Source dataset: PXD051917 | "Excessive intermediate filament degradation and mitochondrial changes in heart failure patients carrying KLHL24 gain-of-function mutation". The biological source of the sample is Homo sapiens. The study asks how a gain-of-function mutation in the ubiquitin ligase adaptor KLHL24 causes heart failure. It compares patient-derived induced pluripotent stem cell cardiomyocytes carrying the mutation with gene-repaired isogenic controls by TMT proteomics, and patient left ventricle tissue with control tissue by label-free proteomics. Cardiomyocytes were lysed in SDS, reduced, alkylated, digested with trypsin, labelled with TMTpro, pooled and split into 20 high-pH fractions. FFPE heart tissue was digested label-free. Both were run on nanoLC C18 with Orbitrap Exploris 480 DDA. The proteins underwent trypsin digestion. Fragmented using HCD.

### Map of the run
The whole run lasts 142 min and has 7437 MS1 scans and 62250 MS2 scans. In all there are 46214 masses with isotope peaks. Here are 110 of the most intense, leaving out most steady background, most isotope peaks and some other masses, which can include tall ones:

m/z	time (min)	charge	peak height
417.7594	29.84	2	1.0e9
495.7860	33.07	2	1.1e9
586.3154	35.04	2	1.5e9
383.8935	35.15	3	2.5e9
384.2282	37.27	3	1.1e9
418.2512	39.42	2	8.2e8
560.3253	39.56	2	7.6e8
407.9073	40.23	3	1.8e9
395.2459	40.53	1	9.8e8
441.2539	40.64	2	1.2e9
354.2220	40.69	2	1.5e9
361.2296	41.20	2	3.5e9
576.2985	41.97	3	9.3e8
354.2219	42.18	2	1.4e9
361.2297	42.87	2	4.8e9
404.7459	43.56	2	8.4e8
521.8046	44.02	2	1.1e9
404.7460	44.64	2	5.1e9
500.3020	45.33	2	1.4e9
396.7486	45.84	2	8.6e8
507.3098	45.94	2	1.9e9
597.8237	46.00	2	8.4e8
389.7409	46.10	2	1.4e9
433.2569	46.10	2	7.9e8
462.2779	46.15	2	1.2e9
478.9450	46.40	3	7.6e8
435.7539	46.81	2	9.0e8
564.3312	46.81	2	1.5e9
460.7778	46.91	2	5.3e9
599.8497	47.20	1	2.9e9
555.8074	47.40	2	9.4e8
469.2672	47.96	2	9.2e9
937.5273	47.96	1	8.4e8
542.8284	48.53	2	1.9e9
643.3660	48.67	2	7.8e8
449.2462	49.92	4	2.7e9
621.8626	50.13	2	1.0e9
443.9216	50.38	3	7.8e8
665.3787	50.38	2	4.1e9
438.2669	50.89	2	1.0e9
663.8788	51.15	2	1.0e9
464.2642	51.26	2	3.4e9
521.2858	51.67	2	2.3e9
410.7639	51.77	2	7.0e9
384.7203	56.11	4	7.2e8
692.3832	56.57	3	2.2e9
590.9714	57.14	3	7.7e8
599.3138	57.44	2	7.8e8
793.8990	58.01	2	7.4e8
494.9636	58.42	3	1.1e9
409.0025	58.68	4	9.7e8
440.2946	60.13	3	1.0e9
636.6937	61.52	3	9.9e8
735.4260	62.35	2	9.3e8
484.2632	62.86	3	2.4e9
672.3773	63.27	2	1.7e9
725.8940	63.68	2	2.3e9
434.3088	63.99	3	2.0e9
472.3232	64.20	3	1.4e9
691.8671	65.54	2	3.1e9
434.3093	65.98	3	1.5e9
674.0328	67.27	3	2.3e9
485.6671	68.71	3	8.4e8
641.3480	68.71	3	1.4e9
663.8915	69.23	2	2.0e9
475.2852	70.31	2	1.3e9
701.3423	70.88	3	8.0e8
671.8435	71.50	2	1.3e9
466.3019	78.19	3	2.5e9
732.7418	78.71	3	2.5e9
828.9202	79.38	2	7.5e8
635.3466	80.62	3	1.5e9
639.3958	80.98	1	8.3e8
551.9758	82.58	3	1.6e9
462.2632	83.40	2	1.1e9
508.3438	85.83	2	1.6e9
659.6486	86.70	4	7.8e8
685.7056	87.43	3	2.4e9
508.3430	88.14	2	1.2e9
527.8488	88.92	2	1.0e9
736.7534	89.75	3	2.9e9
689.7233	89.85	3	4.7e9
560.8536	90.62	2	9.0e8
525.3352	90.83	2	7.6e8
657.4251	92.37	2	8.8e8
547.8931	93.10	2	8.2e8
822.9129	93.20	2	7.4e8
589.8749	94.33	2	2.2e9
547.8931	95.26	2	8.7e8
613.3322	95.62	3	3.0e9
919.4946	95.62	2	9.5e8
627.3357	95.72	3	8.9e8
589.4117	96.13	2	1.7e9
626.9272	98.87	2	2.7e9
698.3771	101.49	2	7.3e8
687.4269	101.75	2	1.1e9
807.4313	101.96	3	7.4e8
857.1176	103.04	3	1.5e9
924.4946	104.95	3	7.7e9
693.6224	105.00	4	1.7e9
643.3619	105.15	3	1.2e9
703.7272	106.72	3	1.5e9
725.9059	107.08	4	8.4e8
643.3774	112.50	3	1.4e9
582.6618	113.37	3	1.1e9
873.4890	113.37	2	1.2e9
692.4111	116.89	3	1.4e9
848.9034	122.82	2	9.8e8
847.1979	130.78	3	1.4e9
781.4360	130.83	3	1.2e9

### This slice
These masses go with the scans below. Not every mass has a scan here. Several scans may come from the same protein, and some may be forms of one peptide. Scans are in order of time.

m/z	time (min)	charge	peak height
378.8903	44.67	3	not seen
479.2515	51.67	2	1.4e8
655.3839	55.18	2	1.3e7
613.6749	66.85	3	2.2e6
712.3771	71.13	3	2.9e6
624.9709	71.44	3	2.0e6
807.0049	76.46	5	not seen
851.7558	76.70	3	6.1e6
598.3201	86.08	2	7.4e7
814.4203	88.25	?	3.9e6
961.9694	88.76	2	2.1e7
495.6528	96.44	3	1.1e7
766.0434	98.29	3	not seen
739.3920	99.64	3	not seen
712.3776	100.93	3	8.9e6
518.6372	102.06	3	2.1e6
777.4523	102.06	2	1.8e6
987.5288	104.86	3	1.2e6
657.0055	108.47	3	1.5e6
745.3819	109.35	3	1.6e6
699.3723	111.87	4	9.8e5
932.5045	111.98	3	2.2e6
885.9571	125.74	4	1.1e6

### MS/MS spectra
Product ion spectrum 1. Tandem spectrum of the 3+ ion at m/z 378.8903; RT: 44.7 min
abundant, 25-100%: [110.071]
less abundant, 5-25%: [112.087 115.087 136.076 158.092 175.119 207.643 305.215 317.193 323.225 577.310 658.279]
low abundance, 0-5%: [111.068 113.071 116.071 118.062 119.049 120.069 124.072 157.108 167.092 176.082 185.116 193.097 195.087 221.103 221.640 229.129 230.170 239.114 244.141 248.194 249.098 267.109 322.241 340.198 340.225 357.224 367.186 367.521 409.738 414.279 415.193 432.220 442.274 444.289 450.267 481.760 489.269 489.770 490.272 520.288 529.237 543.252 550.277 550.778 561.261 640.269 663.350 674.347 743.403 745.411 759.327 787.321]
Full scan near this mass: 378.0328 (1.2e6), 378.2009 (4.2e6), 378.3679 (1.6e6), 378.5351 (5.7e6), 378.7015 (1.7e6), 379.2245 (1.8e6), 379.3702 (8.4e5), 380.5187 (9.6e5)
Matches: {"(+304.21)-RLEDAAR": 0.99}
Protein: Cardiotrophin-1 (CTF1, Q16619)
Labelled peaks: 175.12: y(1); 317.19: y(3); 432.22: y(4); 561.26: y(5); 674.35: y(6); 409.74: b(4)^2; 157.11: y(1)-H2O; 158.09: y(1)-NH3; 229.13: y(2)-NH3; 415.19: y(4)-NH3; 543.25: y(5)-H2O; 112.09: Imm-R-NH3; 305.22: whole tag

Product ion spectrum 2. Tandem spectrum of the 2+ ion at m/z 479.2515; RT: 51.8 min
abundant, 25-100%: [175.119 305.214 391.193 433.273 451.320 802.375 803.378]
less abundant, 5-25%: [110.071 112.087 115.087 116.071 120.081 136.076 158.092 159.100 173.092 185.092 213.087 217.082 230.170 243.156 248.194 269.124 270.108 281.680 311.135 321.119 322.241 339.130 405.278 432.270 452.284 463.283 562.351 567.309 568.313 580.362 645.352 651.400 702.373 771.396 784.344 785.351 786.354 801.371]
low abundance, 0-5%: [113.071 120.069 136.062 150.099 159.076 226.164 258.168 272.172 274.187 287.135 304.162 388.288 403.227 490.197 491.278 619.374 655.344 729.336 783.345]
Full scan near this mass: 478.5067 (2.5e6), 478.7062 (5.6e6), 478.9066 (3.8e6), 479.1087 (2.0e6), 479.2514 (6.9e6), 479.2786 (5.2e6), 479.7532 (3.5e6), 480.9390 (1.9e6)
Matches: no peptide assigned

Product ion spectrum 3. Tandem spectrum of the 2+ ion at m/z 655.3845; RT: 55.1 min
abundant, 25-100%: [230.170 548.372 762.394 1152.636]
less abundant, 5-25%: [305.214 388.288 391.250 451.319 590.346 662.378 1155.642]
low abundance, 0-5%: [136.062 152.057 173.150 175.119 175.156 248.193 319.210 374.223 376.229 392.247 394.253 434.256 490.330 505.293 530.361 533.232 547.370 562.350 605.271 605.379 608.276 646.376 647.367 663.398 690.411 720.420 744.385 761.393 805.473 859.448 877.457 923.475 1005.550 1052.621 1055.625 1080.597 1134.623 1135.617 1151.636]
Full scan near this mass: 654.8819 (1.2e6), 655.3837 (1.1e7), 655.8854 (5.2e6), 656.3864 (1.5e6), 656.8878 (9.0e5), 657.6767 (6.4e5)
Matches: {"(+304.21)-EAGEAPK(+304.21)": 0.60}
Labelled peaks: 451.32: y(1); 548.37: y(2); 805.47: y(5); 434.26: b(1); 505.29: b(2); 762.39: b(5); 859.45: b(6); 530.36: y(2)-H2O; 744.39: b(5)-H2O; 646.38: prec-H2O^2; 305.21: whole tag

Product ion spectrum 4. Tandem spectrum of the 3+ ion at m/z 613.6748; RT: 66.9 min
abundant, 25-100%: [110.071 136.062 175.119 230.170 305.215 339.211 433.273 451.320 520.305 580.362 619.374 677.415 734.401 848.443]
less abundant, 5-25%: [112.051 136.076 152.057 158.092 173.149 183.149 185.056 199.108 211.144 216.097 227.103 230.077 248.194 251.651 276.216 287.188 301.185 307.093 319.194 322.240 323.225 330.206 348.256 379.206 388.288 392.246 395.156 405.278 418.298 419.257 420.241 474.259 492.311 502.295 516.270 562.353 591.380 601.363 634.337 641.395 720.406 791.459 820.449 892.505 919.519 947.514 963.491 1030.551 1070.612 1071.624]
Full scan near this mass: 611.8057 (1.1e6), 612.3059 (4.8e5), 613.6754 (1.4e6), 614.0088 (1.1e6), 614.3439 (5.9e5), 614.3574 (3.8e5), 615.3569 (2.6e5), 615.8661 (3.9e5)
Matches: {"(+304.21)-QSVDNVTNPEK(+304.21)": 0.99}
Protein: SR-related and CTD-associated factor 8 (SCAF8, Q9UPN6)
Labelled peaks: 451.32: y(1); 580.36: y(2); 677.42: y(3); 339.21: y(3)^2; 791.46: y(4); 892.51: y(5); 433.27: b(1); 520.31: b(2); 619.37: b(3); 734.40: b(4); 848.44: b(5); 947.51: b(6); 562.35: y(2)-H2O; 330.21: y(3)-H2O^2; 502.30: b(2)-H2O; 601.36: b(3)-H2O; 1030.55: b(7)-H2O; 405.28: a(1); 492.31: a(2); 591.38: a(3); 820.45: a(5); 919.52: a(6); 199.11: internal PE-CO; 216.10: internal TN; 227.10: internal PE; 230.08: internal DN; 305.22: whole tag

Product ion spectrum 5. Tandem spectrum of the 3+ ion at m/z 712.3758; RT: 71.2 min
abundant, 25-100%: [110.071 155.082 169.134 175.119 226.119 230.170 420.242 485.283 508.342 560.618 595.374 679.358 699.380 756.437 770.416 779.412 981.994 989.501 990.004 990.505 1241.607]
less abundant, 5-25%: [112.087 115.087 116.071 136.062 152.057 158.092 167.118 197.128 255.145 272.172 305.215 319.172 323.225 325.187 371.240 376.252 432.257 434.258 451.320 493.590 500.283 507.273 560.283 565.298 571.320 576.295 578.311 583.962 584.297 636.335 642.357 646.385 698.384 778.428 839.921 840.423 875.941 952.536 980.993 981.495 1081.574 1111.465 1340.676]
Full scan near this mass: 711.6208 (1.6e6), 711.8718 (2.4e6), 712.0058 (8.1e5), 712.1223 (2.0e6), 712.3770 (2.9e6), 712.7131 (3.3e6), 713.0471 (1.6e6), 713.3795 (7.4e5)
Matches: {"(+304.21)-ASDTVVC(+57.02)EGRPQVLSGR": 0.99}
Protein: Membrane-associated phosphatidylinositol transfer protein 1 (PITPNM1, O00562)
Labelled peaks: 175.12: y(1); 319.17: y(3); 432.26: y(4); 756.44: y(7); 485.28: y(9)^2; 779.41: y(14)^2; 376.25: b(1); 578.31: b(3); 679.36: b(4); 778.43: b(5); 158.09: y(1)-NH3; 642.36: y(6)-NH3; 952.54: y(9)-NH3; 1081.57: y(10)-NH3; 1241.61: y(11)-NH3; 1340.68: y(12)-NH3; 325.19: internal PQV; 112.09: Imm-R-NH3; 305.22: whole tag

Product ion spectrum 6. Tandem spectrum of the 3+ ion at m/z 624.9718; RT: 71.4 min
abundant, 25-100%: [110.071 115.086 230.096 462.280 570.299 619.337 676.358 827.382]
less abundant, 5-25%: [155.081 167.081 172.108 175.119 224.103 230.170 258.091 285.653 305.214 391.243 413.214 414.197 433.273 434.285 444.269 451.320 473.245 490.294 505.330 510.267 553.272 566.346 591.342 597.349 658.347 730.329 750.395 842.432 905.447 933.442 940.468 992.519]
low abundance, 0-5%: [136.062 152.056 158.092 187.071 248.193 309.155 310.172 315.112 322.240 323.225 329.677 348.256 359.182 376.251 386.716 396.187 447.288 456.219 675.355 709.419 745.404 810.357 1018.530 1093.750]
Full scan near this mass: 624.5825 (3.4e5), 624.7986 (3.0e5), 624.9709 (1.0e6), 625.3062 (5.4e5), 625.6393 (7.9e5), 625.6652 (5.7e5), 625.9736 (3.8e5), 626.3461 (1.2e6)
Matches: {"(+304.21)-QGEGPC(+57.02)LPC(+57.02)PPNSR": 0.99}
Protein: Ephrin type-B receptor 3 (EPHB3, P54753)
Labelled peaks: 175.12: y(1); 473.25: y(4); 570.30: y(5); 285.65: y(5)^2; 730.33: y(6); 827.38: y(7); 414.20: y(7)^2; 940.47: y(8); 433.27: b(1); 490.29: b(2); 619.34: b(3); 676.36: b(4); 933.44: b(6); 158.09: y(1)-NH3; 456.22: y(4)-NH3; 553.27: y(5)-NH3; 810.36: y(7)-NH3; 658.35: b(4)-H2O; 591.34: a(3); 905.45: a(6); 155.08: internal GP; 187.07: internal GE; 230.10: internal PC(+57.02)-CO; 258.09: internal PC(+57.02); 309.16: internal PPN; 315.11: internal GPC(+57.02); 396.19: internal PPNS; 305.21: whole tag

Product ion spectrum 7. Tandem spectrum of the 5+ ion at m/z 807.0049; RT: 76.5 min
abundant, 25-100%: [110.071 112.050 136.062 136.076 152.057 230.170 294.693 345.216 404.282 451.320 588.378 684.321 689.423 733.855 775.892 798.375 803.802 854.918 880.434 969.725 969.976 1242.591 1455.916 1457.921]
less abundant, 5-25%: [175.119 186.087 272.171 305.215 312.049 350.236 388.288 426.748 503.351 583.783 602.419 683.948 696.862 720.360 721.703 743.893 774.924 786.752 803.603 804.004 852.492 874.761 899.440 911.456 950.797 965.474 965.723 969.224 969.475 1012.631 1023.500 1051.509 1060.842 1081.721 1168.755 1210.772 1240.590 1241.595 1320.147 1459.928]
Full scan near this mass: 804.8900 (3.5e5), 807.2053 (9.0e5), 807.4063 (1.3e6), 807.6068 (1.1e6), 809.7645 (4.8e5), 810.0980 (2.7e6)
Matches: {"(+304.21)-SREESSGEGSGVEILANRPYTDGPGGSGQYTHK(+304.21)": 0.90}
Protein: Membrane-associated phosphatidylinositol transfer protein 1 (PITPNM1, O00562)
Labelled peaks: 451.32: y(1); 588.38: y(2); 294.69: y(2)^2; 689.42: y(3); 345.22: y(3)^2; 852.49: y(4); 426.75: y(4)^2; 696.86: y(11)^2; 583.78: b(8)^2; 684.32: b(11)^2; 733.86: b(12)^2; 798.38: b(13)^2; 854.92: b(14)^2; 911.46: b(15)^2; 721.70: b(18)^3; 1320.15: b(22)^2; 880.43: b(22)^3; 899.44: b(23)^3; 950.80: b(25)^3; 803.60: prec-NH3^5; 186.09: internal AN; 110.07: Imm-H; 136.08: Imm-Y; 305.22: whole tag; 803.80: prec-NH3^5 13C; 804.00: prec-NH3^5 13C2

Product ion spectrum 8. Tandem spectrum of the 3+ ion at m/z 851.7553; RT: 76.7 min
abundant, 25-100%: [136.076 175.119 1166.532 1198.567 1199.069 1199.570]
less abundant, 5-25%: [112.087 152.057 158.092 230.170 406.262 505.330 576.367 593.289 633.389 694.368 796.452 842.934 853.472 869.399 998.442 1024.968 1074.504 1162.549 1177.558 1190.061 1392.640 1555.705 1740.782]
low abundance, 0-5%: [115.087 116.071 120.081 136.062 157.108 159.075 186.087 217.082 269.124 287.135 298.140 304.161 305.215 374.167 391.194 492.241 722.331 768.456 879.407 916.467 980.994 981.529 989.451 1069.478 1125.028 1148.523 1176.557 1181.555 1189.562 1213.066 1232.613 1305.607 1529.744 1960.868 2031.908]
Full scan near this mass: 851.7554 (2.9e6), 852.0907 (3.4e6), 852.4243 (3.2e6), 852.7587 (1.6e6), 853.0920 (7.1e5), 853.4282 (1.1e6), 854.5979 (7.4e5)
Matches: {"(+304.21)-TVAGYGQYSRPAEFETTSER": 0.99}
Protein: Ephrin type-B receptor 3 (EPHB3, P54753)
Labelled peaks: 175.12: y(1); 304.16: y(2); 391.19: y(3); 492.24: y(4); 593.29: y(5); 722.33: y(6); 869.40: y(7); 998.44: y(8); 1069.48: y(9); 1166.53: y(10); 879.41: y(15)^2; 989.45: y(17)^2; 1024.97: y(18)^2; 1074.50: y(19)^2; 406.26: b(1); 505.33: b(2); 576.37: b(3); 633.39: b(4); 796.45: b(5); 853.47: b(6); 981.53: b(7); 694.37: b(10)^2; 842.93: b(13)^2; 916.47: b(14)^2; 980.99: b(15)^2; 157.11: y(1)-H2O; 158.09: y(1)-NH3; 287.14: y(2)-NH3; 374.17: y(3)-NH3; 1148.52: y(10)-H2O; 1305.61: y(11)-NH3; 1392.64: y(12)-NH3; 1555.71: y(13)-NH3; 1740.78: y(15)-NH3; 1960.87: y(17)-NH3; 2031.91: y(18)-NH3; 1181.56: b(19)-NH3^2; 768.46: a(5); 186.09: internal GQ; 217.08: internal SE; 298.14: internal PAE; 112.09: Imm-R-NH3; 120.08: Imm-F; 136.08: Imm-Y; 305.22: whole tag

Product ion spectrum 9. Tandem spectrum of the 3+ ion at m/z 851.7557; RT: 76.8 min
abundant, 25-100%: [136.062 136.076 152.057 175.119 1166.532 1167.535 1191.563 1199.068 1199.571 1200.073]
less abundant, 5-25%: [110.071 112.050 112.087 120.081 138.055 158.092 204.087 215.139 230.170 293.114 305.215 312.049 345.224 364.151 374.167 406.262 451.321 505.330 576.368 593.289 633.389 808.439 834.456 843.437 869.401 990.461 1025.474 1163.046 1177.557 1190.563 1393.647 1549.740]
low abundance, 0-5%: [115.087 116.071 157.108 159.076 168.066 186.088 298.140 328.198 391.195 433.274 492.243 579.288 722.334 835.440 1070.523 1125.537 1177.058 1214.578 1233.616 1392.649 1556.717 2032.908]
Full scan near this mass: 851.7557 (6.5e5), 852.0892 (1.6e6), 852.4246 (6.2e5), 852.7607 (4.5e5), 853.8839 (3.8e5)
Same precursor as scan 8 and at about the same time. The peaks in common include that scan's b(4), y(1), y(3), y(4), y(5), y(6), y(7) and y(10).
Matches: {"(+304.21)-TVAGYGQYSRPAEFETTSER": 0.99}
Protein: Ephrin type-B receptor 3 (EPHB3, P54753)
Labelled peaks: 175.12: y(1); 391.20: y(3); 492.24: y(4); 593.29: y(5); 722.33: y(6); 869.40: y(7); 1166.53: y(10); 406.26: b(1); 505.33: b(2); 576.37: b(3); 633.39: b(4); 157.11: y(1)-H2O; 158.09: y(1)-NH3; 374.17: y(3)-NH3; 1392.65: y(12)-NH3; 298.14: internal PAE; 112.09: Imm-R-NH3; 120.08: Imm-F; 136.08: Imm-Y; 305.22: whole tag; 1167.54: y(10) 13C; 1393.65: y(12)-NH3 13C

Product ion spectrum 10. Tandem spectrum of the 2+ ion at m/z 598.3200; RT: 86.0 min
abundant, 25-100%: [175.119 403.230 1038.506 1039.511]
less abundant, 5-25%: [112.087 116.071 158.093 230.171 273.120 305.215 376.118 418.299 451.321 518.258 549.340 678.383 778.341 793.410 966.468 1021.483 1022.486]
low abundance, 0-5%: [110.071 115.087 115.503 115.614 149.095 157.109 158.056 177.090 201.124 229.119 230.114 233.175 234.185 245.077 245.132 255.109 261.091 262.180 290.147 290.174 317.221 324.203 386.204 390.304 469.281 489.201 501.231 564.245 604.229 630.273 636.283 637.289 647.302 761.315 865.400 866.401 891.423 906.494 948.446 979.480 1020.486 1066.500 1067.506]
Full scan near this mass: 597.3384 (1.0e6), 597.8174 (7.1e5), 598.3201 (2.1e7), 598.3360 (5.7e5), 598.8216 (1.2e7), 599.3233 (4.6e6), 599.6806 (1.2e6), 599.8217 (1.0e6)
Matches: {"(+304.21)-LMEDLDR": 0.99}
Protein: Protein S100-A6 (S100A6, P06703)
Labelled peaks: 175.12: y(1); 290.15: y(2); 403.23: y(3); 518.26: y(4); 647.30: y(5); 778.34: y(6); 418.30: b(1); 549.34: b(2); 678.38: b(3); 793.41: b(4); 906.49: b(5); 157.11: y(1)-H2O; 158.09: y(1)-NH3; 273.12: y(2)-NH3; 386.20: y(3)-NH3; 501.23: y(4)-NH3; 630.27: y(5)-NH3; 761.32: y(6)-NH3; 390.30: a(1); 201.12: internal DL-CO; 229.12: internal DL; 245.08: internal ED; 261.09: internal ME; 376.12: internal MED; 489.20: internal MEDL; 112.09: Imm-R-NH3; 305.22: whole tag

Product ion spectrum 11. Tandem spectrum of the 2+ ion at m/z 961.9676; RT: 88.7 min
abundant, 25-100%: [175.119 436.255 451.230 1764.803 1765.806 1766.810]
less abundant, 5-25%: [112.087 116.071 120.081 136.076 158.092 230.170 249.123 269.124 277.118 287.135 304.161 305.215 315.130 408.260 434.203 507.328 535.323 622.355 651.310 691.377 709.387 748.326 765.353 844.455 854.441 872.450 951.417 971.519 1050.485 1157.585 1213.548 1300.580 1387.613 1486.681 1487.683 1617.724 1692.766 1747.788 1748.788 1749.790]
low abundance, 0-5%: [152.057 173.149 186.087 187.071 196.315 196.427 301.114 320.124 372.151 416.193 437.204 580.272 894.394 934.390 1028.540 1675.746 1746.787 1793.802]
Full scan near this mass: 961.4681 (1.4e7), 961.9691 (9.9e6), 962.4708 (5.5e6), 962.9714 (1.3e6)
Matches: no peptide assigned

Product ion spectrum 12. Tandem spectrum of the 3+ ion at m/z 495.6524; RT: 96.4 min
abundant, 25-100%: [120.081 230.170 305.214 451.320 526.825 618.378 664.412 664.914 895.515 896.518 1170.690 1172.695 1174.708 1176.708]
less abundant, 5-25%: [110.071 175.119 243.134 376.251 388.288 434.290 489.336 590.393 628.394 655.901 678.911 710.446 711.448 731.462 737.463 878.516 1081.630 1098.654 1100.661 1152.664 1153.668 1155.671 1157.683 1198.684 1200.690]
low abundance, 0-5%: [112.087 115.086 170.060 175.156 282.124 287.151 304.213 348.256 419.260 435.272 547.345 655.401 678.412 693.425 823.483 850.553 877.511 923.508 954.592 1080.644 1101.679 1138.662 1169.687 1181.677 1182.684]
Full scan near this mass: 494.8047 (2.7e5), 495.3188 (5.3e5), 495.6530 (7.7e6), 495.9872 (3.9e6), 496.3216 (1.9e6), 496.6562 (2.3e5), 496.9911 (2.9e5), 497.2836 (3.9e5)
Matches: {"(+304.21)-ALELFRK(+304.21)": 0.99}
Protein: Myoglobin (MB, P02144)
Labelled peaks: 451.32: y(1); 304.21: y(2)^2; 434.29: y(4)^2; 376.25: b(1); 489.34: b(2); 618.38: b(3); 731.46: b(4); 737.46: y(3)-NH3; 850.55: y(4)-NH3; 348.26: a(1); 112.09: Imm-R-NH3; 120.08: Imm-F; 305.21: whole tag

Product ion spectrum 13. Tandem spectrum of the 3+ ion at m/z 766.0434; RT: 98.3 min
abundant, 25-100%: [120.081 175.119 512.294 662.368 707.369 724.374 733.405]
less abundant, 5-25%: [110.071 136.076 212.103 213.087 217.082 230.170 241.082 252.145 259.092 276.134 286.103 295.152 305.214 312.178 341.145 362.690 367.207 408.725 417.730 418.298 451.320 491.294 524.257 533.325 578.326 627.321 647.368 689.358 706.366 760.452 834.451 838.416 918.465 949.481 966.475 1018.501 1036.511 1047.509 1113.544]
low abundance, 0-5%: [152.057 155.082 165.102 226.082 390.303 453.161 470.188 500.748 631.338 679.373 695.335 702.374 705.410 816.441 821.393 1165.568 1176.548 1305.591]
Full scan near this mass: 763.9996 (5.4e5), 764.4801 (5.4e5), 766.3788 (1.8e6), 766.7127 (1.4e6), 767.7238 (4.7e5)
Matches: {"(+304.21)-LDEATDSFFQNPDSLHR": 0.99}
Protein: DCN1-like protein 2 (DCUN1D2, Q6PH85)
Labelled peaks: 175.12: y(1); 312.18: y(2); 512.29: y(4); 627.32: y(5); 724.37: y(6); 362.69: y(6)^2; 838.42: y(7); 966.48: y(8); 1113.54: y(9); 418.30: b(1); 533.33: b(2); 662.37: b(3); 733.41: b(4); 834.45: b(5); 949.48: b(6); 1036.51: b(7); 295.15: y(2)-NH3; 706.37: y(6)-H2O; 821.39: y(7)-NH3; 816.44: b(5)-H2O; 1018.50: b(7)-H2O; 1165.57: b(8)-H2O; 390.30: a(1); 705.41: a(4); 212.10: internal NP; 213.09: internal PD; 217.08: internal TD; 276.13: internal FQ; 110.07: Imm-H; 120.08: Imm-F; 305.21: whole tag

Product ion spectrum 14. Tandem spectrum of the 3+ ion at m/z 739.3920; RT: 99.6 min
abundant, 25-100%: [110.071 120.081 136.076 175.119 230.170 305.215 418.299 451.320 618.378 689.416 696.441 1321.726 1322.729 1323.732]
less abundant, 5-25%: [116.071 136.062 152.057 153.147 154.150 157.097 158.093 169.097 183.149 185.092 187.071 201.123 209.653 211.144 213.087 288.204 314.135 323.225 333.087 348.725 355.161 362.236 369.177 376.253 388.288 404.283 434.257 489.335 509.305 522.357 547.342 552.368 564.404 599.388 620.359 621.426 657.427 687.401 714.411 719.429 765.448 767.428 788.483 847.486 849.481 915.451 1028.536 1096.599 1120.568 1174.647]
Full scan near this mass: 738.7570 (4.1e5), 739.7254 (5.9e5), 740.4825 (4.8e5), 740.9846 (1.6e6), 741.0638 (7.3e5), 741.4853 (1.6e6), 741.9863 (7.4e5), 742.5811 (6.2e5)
Matches: {"(+304.21)-ELAAVC(+57.02)GDPSTDPPLLTR": 0.99}
Protein: 5-taurinomethyluridine-[tRNA] synthase subunit GTPB3, mitochondrial (GTPBP3, Q969Y2)
Labelled peaks: 175.12: y(1); 599.39: y(5); 696.44: y(6); 348.73: y(6)^2; 1096.60: y(10); 434.26: b(1); 547.34: b(2); 618.38: b(3); 689.42: b(4); 788.48: b(5); 1120.57: b(8); 158.09: y(1)-NH3; 314.14: internal TDP; 333.09: internal C(+57.02)GD; 305.22: whole tag

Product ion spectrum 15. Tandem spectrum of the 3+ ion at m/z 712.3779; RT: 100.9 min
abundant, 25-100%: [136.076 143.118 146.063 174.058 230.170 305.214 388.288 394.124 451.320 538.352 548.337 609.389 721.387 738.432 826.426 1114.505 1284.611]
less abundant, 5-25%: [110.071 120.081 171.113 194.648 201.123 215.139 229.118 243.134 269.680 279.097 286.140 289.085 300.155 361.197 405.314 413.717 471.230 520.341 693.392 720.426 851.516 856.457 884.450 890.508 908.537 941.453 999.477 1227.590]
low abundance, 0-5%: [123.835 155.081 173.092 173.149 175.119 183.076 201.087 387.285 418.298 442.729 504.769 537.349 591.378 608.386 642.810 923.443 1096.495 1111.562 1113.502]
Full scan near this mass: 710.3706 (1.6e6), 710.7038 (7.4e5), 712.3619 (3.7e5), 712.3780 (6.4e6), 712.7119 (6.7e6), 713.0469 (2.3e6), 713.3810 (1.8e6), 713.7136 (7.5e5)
Matches: {"(+42.01)-MDK(+304.21)YDDLGLEASK(+304.21)": 0.99}
Protein: LIM domain-containing protein 1 (LIMD1, Q9UGP4)
Labelled peaks: 451.32: y(1); 538.35: y(2); 269.68: y(2)^2; 609.39: y(3); 738.43: y(4); 851.52: y(5); 908.54: y(6); 174.06: b(1); 289.09: b(2); 721.39: b(3); 361.20: b(3)^2; 884.45: b(4); 442.73: b(4)^2; 999.48: b(5); 1114.51: b(6); 1227.59: b(7); 1284.61: b(8); 642.81: b(8)^2; 520.34: y(2)-H2O; 591.38: y(3)-H2O; 720.43: y(4)-H2O; 1096.50: b(6)-H2O; 146.06: a(1); 693.39: a(3); 856.46: a(4); 143.12: internal LG-CO; 171.11: internal LG; 173.09: internal EA-CO; 183.08: internal EA-H2O; 201.09: internal EA; 201.12: internal DL-CO; 215.14: internal LE-CO; 229.12: internal DL; 243.13: internal LE; 279.10: internal YD; 286.14: internal DLG; 300.16: internal GLE; 394.12: internal YDD; 548.34: internal DK(+304.21); 826.43: internal DK(+304.21)YD; 136.08: Imm-Y; 305.21: whole tag

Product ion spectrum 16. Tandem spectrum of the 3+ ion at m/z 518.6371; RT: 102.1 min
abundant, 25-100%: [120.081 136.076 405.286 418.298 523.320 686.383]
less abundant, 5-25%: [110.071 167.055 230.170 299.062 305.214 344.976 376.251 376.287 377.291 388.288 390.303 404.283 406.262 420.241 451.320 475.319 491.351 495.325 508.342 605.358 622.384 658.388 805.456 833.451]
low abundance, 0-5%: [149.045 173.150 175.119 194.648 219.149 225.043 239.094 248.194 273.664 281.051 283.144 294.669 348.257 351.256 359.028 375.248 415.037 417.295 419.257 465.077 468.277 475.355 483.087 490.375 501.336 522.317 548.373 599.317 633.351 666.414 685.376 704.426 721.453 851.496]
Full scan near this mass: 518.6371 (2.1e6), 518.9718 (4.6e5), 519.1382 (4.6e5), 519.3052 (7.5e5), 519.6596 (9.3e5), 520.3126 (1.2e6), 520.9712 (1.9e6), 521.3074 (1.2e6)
Matches: {"(+304.21)-AFYFVNGK(+304.21)": 0.99}
Protein: LIM domain-containing protein 1 (LIMD1, Q9UGP4)
Labelled peaks: 451.32: y(1); 508.34: y(2); 622.38: y(3); 721.45: y(4); 376.25: b(1); 523.32: b(2); 686.38: b(3); 833.45: b(4); 605.36: y(3)-NH3; 704.43: y(4)-NH3; 851.50: y(5)-NH3; 348.26: a(1); 495.33: a(2); 658.39: a(3); 805.46: a(4); 120.08: Imm-F; 136.08: Imm-Y; 305.21: whole tag

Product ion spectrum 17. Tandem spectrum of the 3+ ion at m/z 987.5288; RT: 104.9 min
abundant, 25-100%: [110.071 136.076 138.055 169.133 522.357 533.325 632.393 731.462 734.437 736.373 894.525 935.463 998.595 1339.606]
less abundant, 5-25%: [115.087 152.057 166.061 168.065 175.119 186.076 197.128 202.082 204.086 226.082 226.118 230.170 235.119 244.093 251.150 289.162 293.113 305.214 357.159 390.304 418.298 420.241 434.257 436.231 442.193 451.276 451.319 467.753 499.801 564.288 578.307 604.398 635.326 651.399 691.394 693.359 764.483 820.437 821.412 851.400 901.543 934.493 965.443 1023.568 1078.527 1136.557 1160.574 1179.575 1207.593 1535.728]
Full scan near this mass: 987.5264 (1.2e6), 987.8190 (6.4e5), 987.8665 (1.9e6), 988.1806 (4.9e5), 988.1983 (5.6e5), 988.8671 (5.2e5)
Matches: {"(+304.21)-EGSLEDPQTDSSVSLLPHLEAK(+304.21)": 0.99}
Protein: Cardiotrophin-1 (CTF1, Q16619)
Labelled peaks: 451.32: y(1); 522.36: y(2); 651.40: y(3); 764.48: y(4); 901.54: y(5); 451.28: y(5)^2; 998.60: y(6); 499.80: y(6)^2; 434.26: b(1); 578.31: b(3); 691.39: b(4); 820.44: b(5); 935.46: b(6); 1160.57: b(8); 442.19: internal DPQT; 110.07: Imm-H; 305.21: whole tag

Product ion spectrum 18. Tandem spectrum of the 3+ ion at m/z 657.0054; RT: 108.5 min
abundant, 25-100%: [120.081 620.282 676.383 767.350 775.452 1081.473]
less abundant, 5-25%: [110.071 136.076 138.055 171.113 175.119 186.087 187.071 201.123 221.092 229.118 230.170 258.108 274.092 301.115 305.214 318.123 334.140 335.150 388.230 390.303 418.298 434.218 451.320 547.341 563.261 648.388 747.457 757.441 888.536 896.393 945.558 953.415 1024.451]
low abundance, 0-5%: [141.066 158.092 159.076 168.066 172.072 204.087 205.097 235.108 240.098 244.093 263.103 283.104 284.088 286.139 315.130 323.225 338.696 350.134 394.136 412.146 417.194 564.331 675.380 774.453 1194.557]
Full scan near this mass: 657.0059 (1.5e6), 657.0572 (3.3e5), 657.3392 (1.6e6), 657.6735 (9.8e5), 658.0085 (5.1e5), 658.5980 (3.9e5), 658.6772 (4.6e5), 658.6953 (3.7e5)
Matches: {"(+304.21)-IEEVIGAGEFGEVC(+57.02)R": 0.99}
Protein: Ephrin type-B receptor 3 (EPHB3, P54753) (or a close relative)
Labelled peaks: 175.12: y(1); 335.15: y(2); 434.22: y(3); 563.26: y(4); 620.28: y(5); 767.35: y(6); 896.39: y(7); 953.42: y(8); 1024.45: y(9); 1081.47: y(10); 1194.56: y(11); 418.30: b(1); 547.34: b(2); 676.38: b(3); 775.45: b(4); 888.54: b(5); 945.56: b(6); 158.09: y(1)-NH3; 318.12: y(2)-NH3; 417.19: y(3)-NH3; 757.44: b(4)-H2O; 390.30: a(1); 648.39: a(3); 747.46: a(4); 159.08: internal GE-CO; 171.11: internal IG; 186.09: internal GAG; 187.07: internal GE; 201.12: internal EV-CO; 205.10: internal FG; 229.12: internal EV; 240.10: internal AGE-H2O; 258.11: internal AGE; 286.14: internal GEV; 315.13: internal GAGE; 334.14: internal GEF; 120.08: Imm-F; 305.21: whole tag

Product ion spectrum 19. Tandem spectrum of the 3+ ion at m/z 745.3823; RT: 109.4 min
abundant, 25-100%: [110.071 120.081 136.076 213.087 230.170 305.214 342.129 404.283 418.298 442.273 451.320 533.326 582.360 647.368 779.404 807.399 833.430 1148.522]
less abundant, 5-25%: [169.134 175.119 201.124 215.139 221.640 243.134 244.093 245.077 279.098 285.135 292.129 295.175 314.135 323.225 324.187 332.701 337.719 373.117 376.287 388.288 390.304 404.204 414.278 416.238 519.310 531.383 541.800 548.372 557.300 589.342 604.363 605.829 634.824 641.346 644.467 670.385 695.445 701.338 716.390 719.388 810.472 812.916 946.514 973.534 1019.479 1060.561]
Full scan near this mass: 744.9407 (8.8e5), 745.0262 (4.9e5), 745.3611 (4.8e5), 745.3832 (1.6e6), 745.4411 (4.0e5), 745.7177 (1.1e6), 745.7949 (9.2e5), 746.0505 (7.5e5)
Matches: {"(+304.21)-VENC(+57.02)PDELYDIMK(+304.21)": 0.99}
Protein: Tyrosine-protein kinase Lyn (LYN, P07948)
Labelled peaks: 451.32: y(1); 582.36: y(2); 695.45: y(3); 810.47: y(4); 973.53: y(5); 404.28: b(1); 533.33: b(2); 647.37: b(3); 807.40: b(4); 1019.48: b(6); 1148.52: b(7); 376.29: a(1); 779.40: a(4); 342.13: internal PDE; 373.12: internal C(+57.02)PD; 136.08: Imm-Y; 305.21: whole tag

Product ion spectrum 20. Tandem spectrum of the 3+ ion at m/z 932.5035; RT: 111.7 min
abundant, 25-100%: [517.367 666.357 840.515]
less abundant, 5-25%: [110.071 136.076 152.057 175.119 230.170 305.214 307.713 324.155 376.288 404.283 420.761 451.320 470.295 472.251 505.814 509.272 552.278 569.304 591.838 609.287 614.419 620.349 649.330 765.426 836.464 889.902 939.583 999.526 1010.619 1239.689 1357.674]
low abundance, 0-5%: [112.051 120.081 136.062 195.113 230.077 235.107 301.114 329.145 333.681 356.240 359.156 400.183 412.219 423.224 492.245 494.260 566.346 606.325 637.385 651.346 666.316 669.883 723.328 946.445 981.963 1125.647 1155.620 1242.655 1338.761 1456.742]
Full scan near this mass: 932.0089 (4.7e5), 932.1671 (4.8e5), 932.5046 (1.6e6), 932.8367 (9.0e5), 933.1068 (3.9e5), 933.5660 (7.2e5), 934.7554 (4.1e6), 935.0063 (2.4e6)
Matches: {"(+304.21)-VLPPEVADGGVVDSGVYAVPPPAER via the M+1 peak": 0.99}
Protein: Breast cancer anti-estrogen resistance protein 1 (BCAR1, P56945)
Labelled peaks: 175.12: y(1); 472.25: y(4); 569.30: y(5); 666.36: y(6); 333.68: y(6)^2; 765.43: y(7); 836.46: y(8); 999.53: y(9); 1155.62: y(11); 1242.66: y(12); 1357.67: y(13); 1456.74: y(14); 404.28: b(1); 517.37: b(2); 614.42: b(3); 840.52: b(5); 939.58: b(6); 1010.62: b(7); 1125.65: b(8); 1239.69: b(10); 1338.76: b(11); 552.28: y(5)-NH3; 649.33: y(6)-NH3; 376.29: a(1); 195.11: internal PP; 230.08: internal DGG; 235.11: internal YA; 301.11: internal ADGG; 324.16: internal PPE; 329.15: internal DGGV; 359.16: internal VDSG; 423.22: internal PPEV; 492.25: internal PPPAE; 494.26: internal PPEVA; 609.29: internal PPEVAD; 136.08: Imm-Y; 305.21: whole tag

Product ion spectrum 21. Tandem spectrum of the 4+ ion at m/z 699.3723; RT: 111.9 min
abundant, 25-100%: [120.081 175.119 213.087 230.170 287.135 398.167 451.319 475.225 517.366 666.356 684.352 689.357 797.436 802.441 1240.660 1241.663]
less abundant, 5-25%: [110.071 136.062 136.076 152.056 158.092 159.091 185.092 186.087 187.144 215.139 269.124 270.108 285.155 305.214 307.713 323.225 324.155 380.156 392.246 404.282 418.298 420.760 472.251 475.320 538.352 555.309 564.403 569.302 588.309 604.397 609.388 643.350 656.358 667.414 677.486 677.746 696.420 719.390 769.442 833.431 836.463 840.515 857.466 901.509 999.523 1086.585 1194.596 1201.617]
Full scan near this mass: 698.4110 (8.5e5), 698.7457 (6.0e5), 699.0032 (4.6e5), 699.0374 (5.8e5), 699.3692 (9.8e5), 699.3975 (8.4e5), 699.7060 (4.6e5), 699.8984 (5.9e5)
Matches: {"(+304.21)-VLPPEVADGGVVDSGVYAVPPPAER": 0.90}
Protein: Breast cancer anti-estrogen resistance protein 1 (BCAR1, P56945)
Labelled peaks: 175.12: y(1); 472.25: y(4); 569.30: y(5); 285.16: y(5)^2; 666.36: y(6); 836.46: y(8); 999.52: y(9); 404.28: b(1); 517.37: b(2); 840.52: b(5); 158.09: y(1)-NH3; 287.14: y(2)-NH3; 324.16: internal PPE; 136.08: Imm-Y; 305.21: whole tag

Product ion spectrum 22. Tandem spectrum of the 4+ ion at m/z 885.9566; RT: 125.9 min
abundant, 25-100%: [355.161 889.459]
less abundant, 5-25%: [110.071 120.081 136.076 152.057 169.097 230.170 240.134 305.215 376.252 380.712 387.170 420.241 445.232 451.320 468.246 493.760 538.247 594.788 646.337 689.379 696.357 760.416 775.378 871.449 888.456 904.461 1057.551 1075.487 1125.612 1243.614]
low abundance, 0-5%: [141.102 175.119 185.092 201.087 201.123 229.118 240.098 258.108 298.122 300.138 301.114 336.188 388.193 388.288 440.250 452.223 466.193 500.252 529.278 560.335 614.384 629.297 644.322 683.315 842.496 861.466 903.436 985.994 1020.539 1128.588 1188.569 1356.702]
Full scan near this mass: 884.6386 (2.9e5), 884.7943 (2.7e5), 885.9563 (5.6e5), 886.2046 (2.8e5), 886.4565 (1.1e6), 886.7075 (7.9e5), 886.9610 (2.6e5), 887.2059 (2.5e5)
Matches: {"(+304.21)-DPEEQGDIVVALYPYDGIHPDDLSFK(+304.21)": 0.90}
Protein: Tyrosine-protein kinase Lyn (LYN, P07948)
Labelled peaks: 451.32: y(1); 1125.61: y(7); 904.46: y(13)^2; 985.99: y(14)^2; 420.24: b(1); 646.34: b(3); 775.38: b(4); 903.44: b(5); 1075.49: b(7); 1188.57: b(8); 301.11: internal QGD; 683.32: internal PYDGIH; 110.07: Imm-H; 120.08: Imm-F; 136.08: Imm-Y; 305.22: whole tag

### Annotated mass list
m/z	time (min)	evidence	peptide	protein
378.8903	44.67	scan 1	(+304.21)-RLEDAAR	CTF1
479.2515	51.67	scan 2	no label	-
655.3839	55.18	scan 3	(+304.21)-EAGEAPK(+304.21) (uncertain)	-
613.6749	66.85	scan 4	(+304.21)-QSVDNVTNPEK(+304.21)	SCAF8
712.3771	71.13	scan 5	(+304.21)-ASDTVVC(+57.02)EGRPQVLSGR	PITPNM1
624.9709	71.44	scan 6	(+304.21)-QGEGPC(+57.02)LPC(+57.02)PPNSR	EPHB3
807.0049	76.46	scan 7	(+304.21)-SREESSGEGSGVEILANRPYTDGPGGSGQYTHK(+304.21)	PITPNM1
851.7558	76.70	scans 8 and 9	(+304.21)-TVAGYGQYSRPAEFETTSER	EPHB3
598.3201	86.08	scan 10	(+304.21)-LMEDLDR	S100A6
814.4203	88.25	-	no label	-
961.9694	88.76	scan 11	no label	-
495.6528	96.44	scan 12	(+304.21)-ALELFRK(+304.21)	MB
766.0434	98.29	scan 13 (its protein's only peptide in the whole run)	(+304.21)-LDEATDSFFQNPDSLHR	DCUN1D2 (rests on one peptide)
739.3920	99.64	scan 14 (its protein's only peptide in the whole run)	(+304.21)-ELAAVC(+57.02)GDPSTDPPLLTR	GTPBP3 (rests on one peptide)
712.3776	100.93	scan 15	(+42.01)-MDK(+304.21)YDDLGLEASK(+304.21)	LIMD1
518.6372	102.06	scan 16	(+304.21)-AFYFVNGK(+304.21)	LIMD1
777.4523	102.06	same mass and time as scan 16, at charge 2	(+304.21)-AFYFVNGK(+304.21)	LIMD1
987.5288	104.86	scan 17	(+304.21)-EGSLEDPQTDSSVSLLPHLEAK(+304.21)	CTF1
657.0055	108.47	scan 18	(+304.21)-IEEVIGAGEFGEVC(+57.02)R	EPHB3 (or a close relative)
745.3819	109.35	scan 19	(+304.21)-VENC(+57.02)PDELYDIMK(+304.21)	LYN
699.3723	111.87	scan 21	(+304.21)-VLPPEVADGGVVDSGVYAVPPPAER	BCAR1
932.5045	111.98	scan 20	(+304.21)-VLPPEVADGGVVDSGVYAVPPPAER via the M+1 peak	BCAR1
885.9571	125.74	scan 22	(+304.21)-DPEEQGDIVVALYPYDGIHPDDLSFK(+304.21)	LYN

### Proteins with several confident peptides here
- Scans 1 and 17: 2 peptides of Cardiotrophin-1 (CTF1, Q16619). These scans cover residues 5-26 and 121-127 of its 201 residues.
- Scans 5 and 7: 2 peptides of Membrane-associated phosphatidylinositol transfer protein 1 (PITPNM1, O00562). These scans cover residues 29-61 and 922-938 of its 1244 residues.
- Scans 6, 8, 9 and 18: 3 peptides of Ephrin type-B receptor 3 (EPHB3, P54753). These scans cover residues 296-309, 527-546 and 635-649 of its 998 residues. 1 of the peptides could also come from a close relative.
- Scans 15 and 16: 2 peptides of LIM domain-containing protein 1 (LIMD1, Q9UGP4). These scans cover residues 1-13 and 511-518 of its 676 residues.
- Scans 19 and 22: 2 peptides of Tyrosine-protein kinase Lyn (LYN, P07948). These scans cover residues 60-85 and 465-477 of its 512 residues.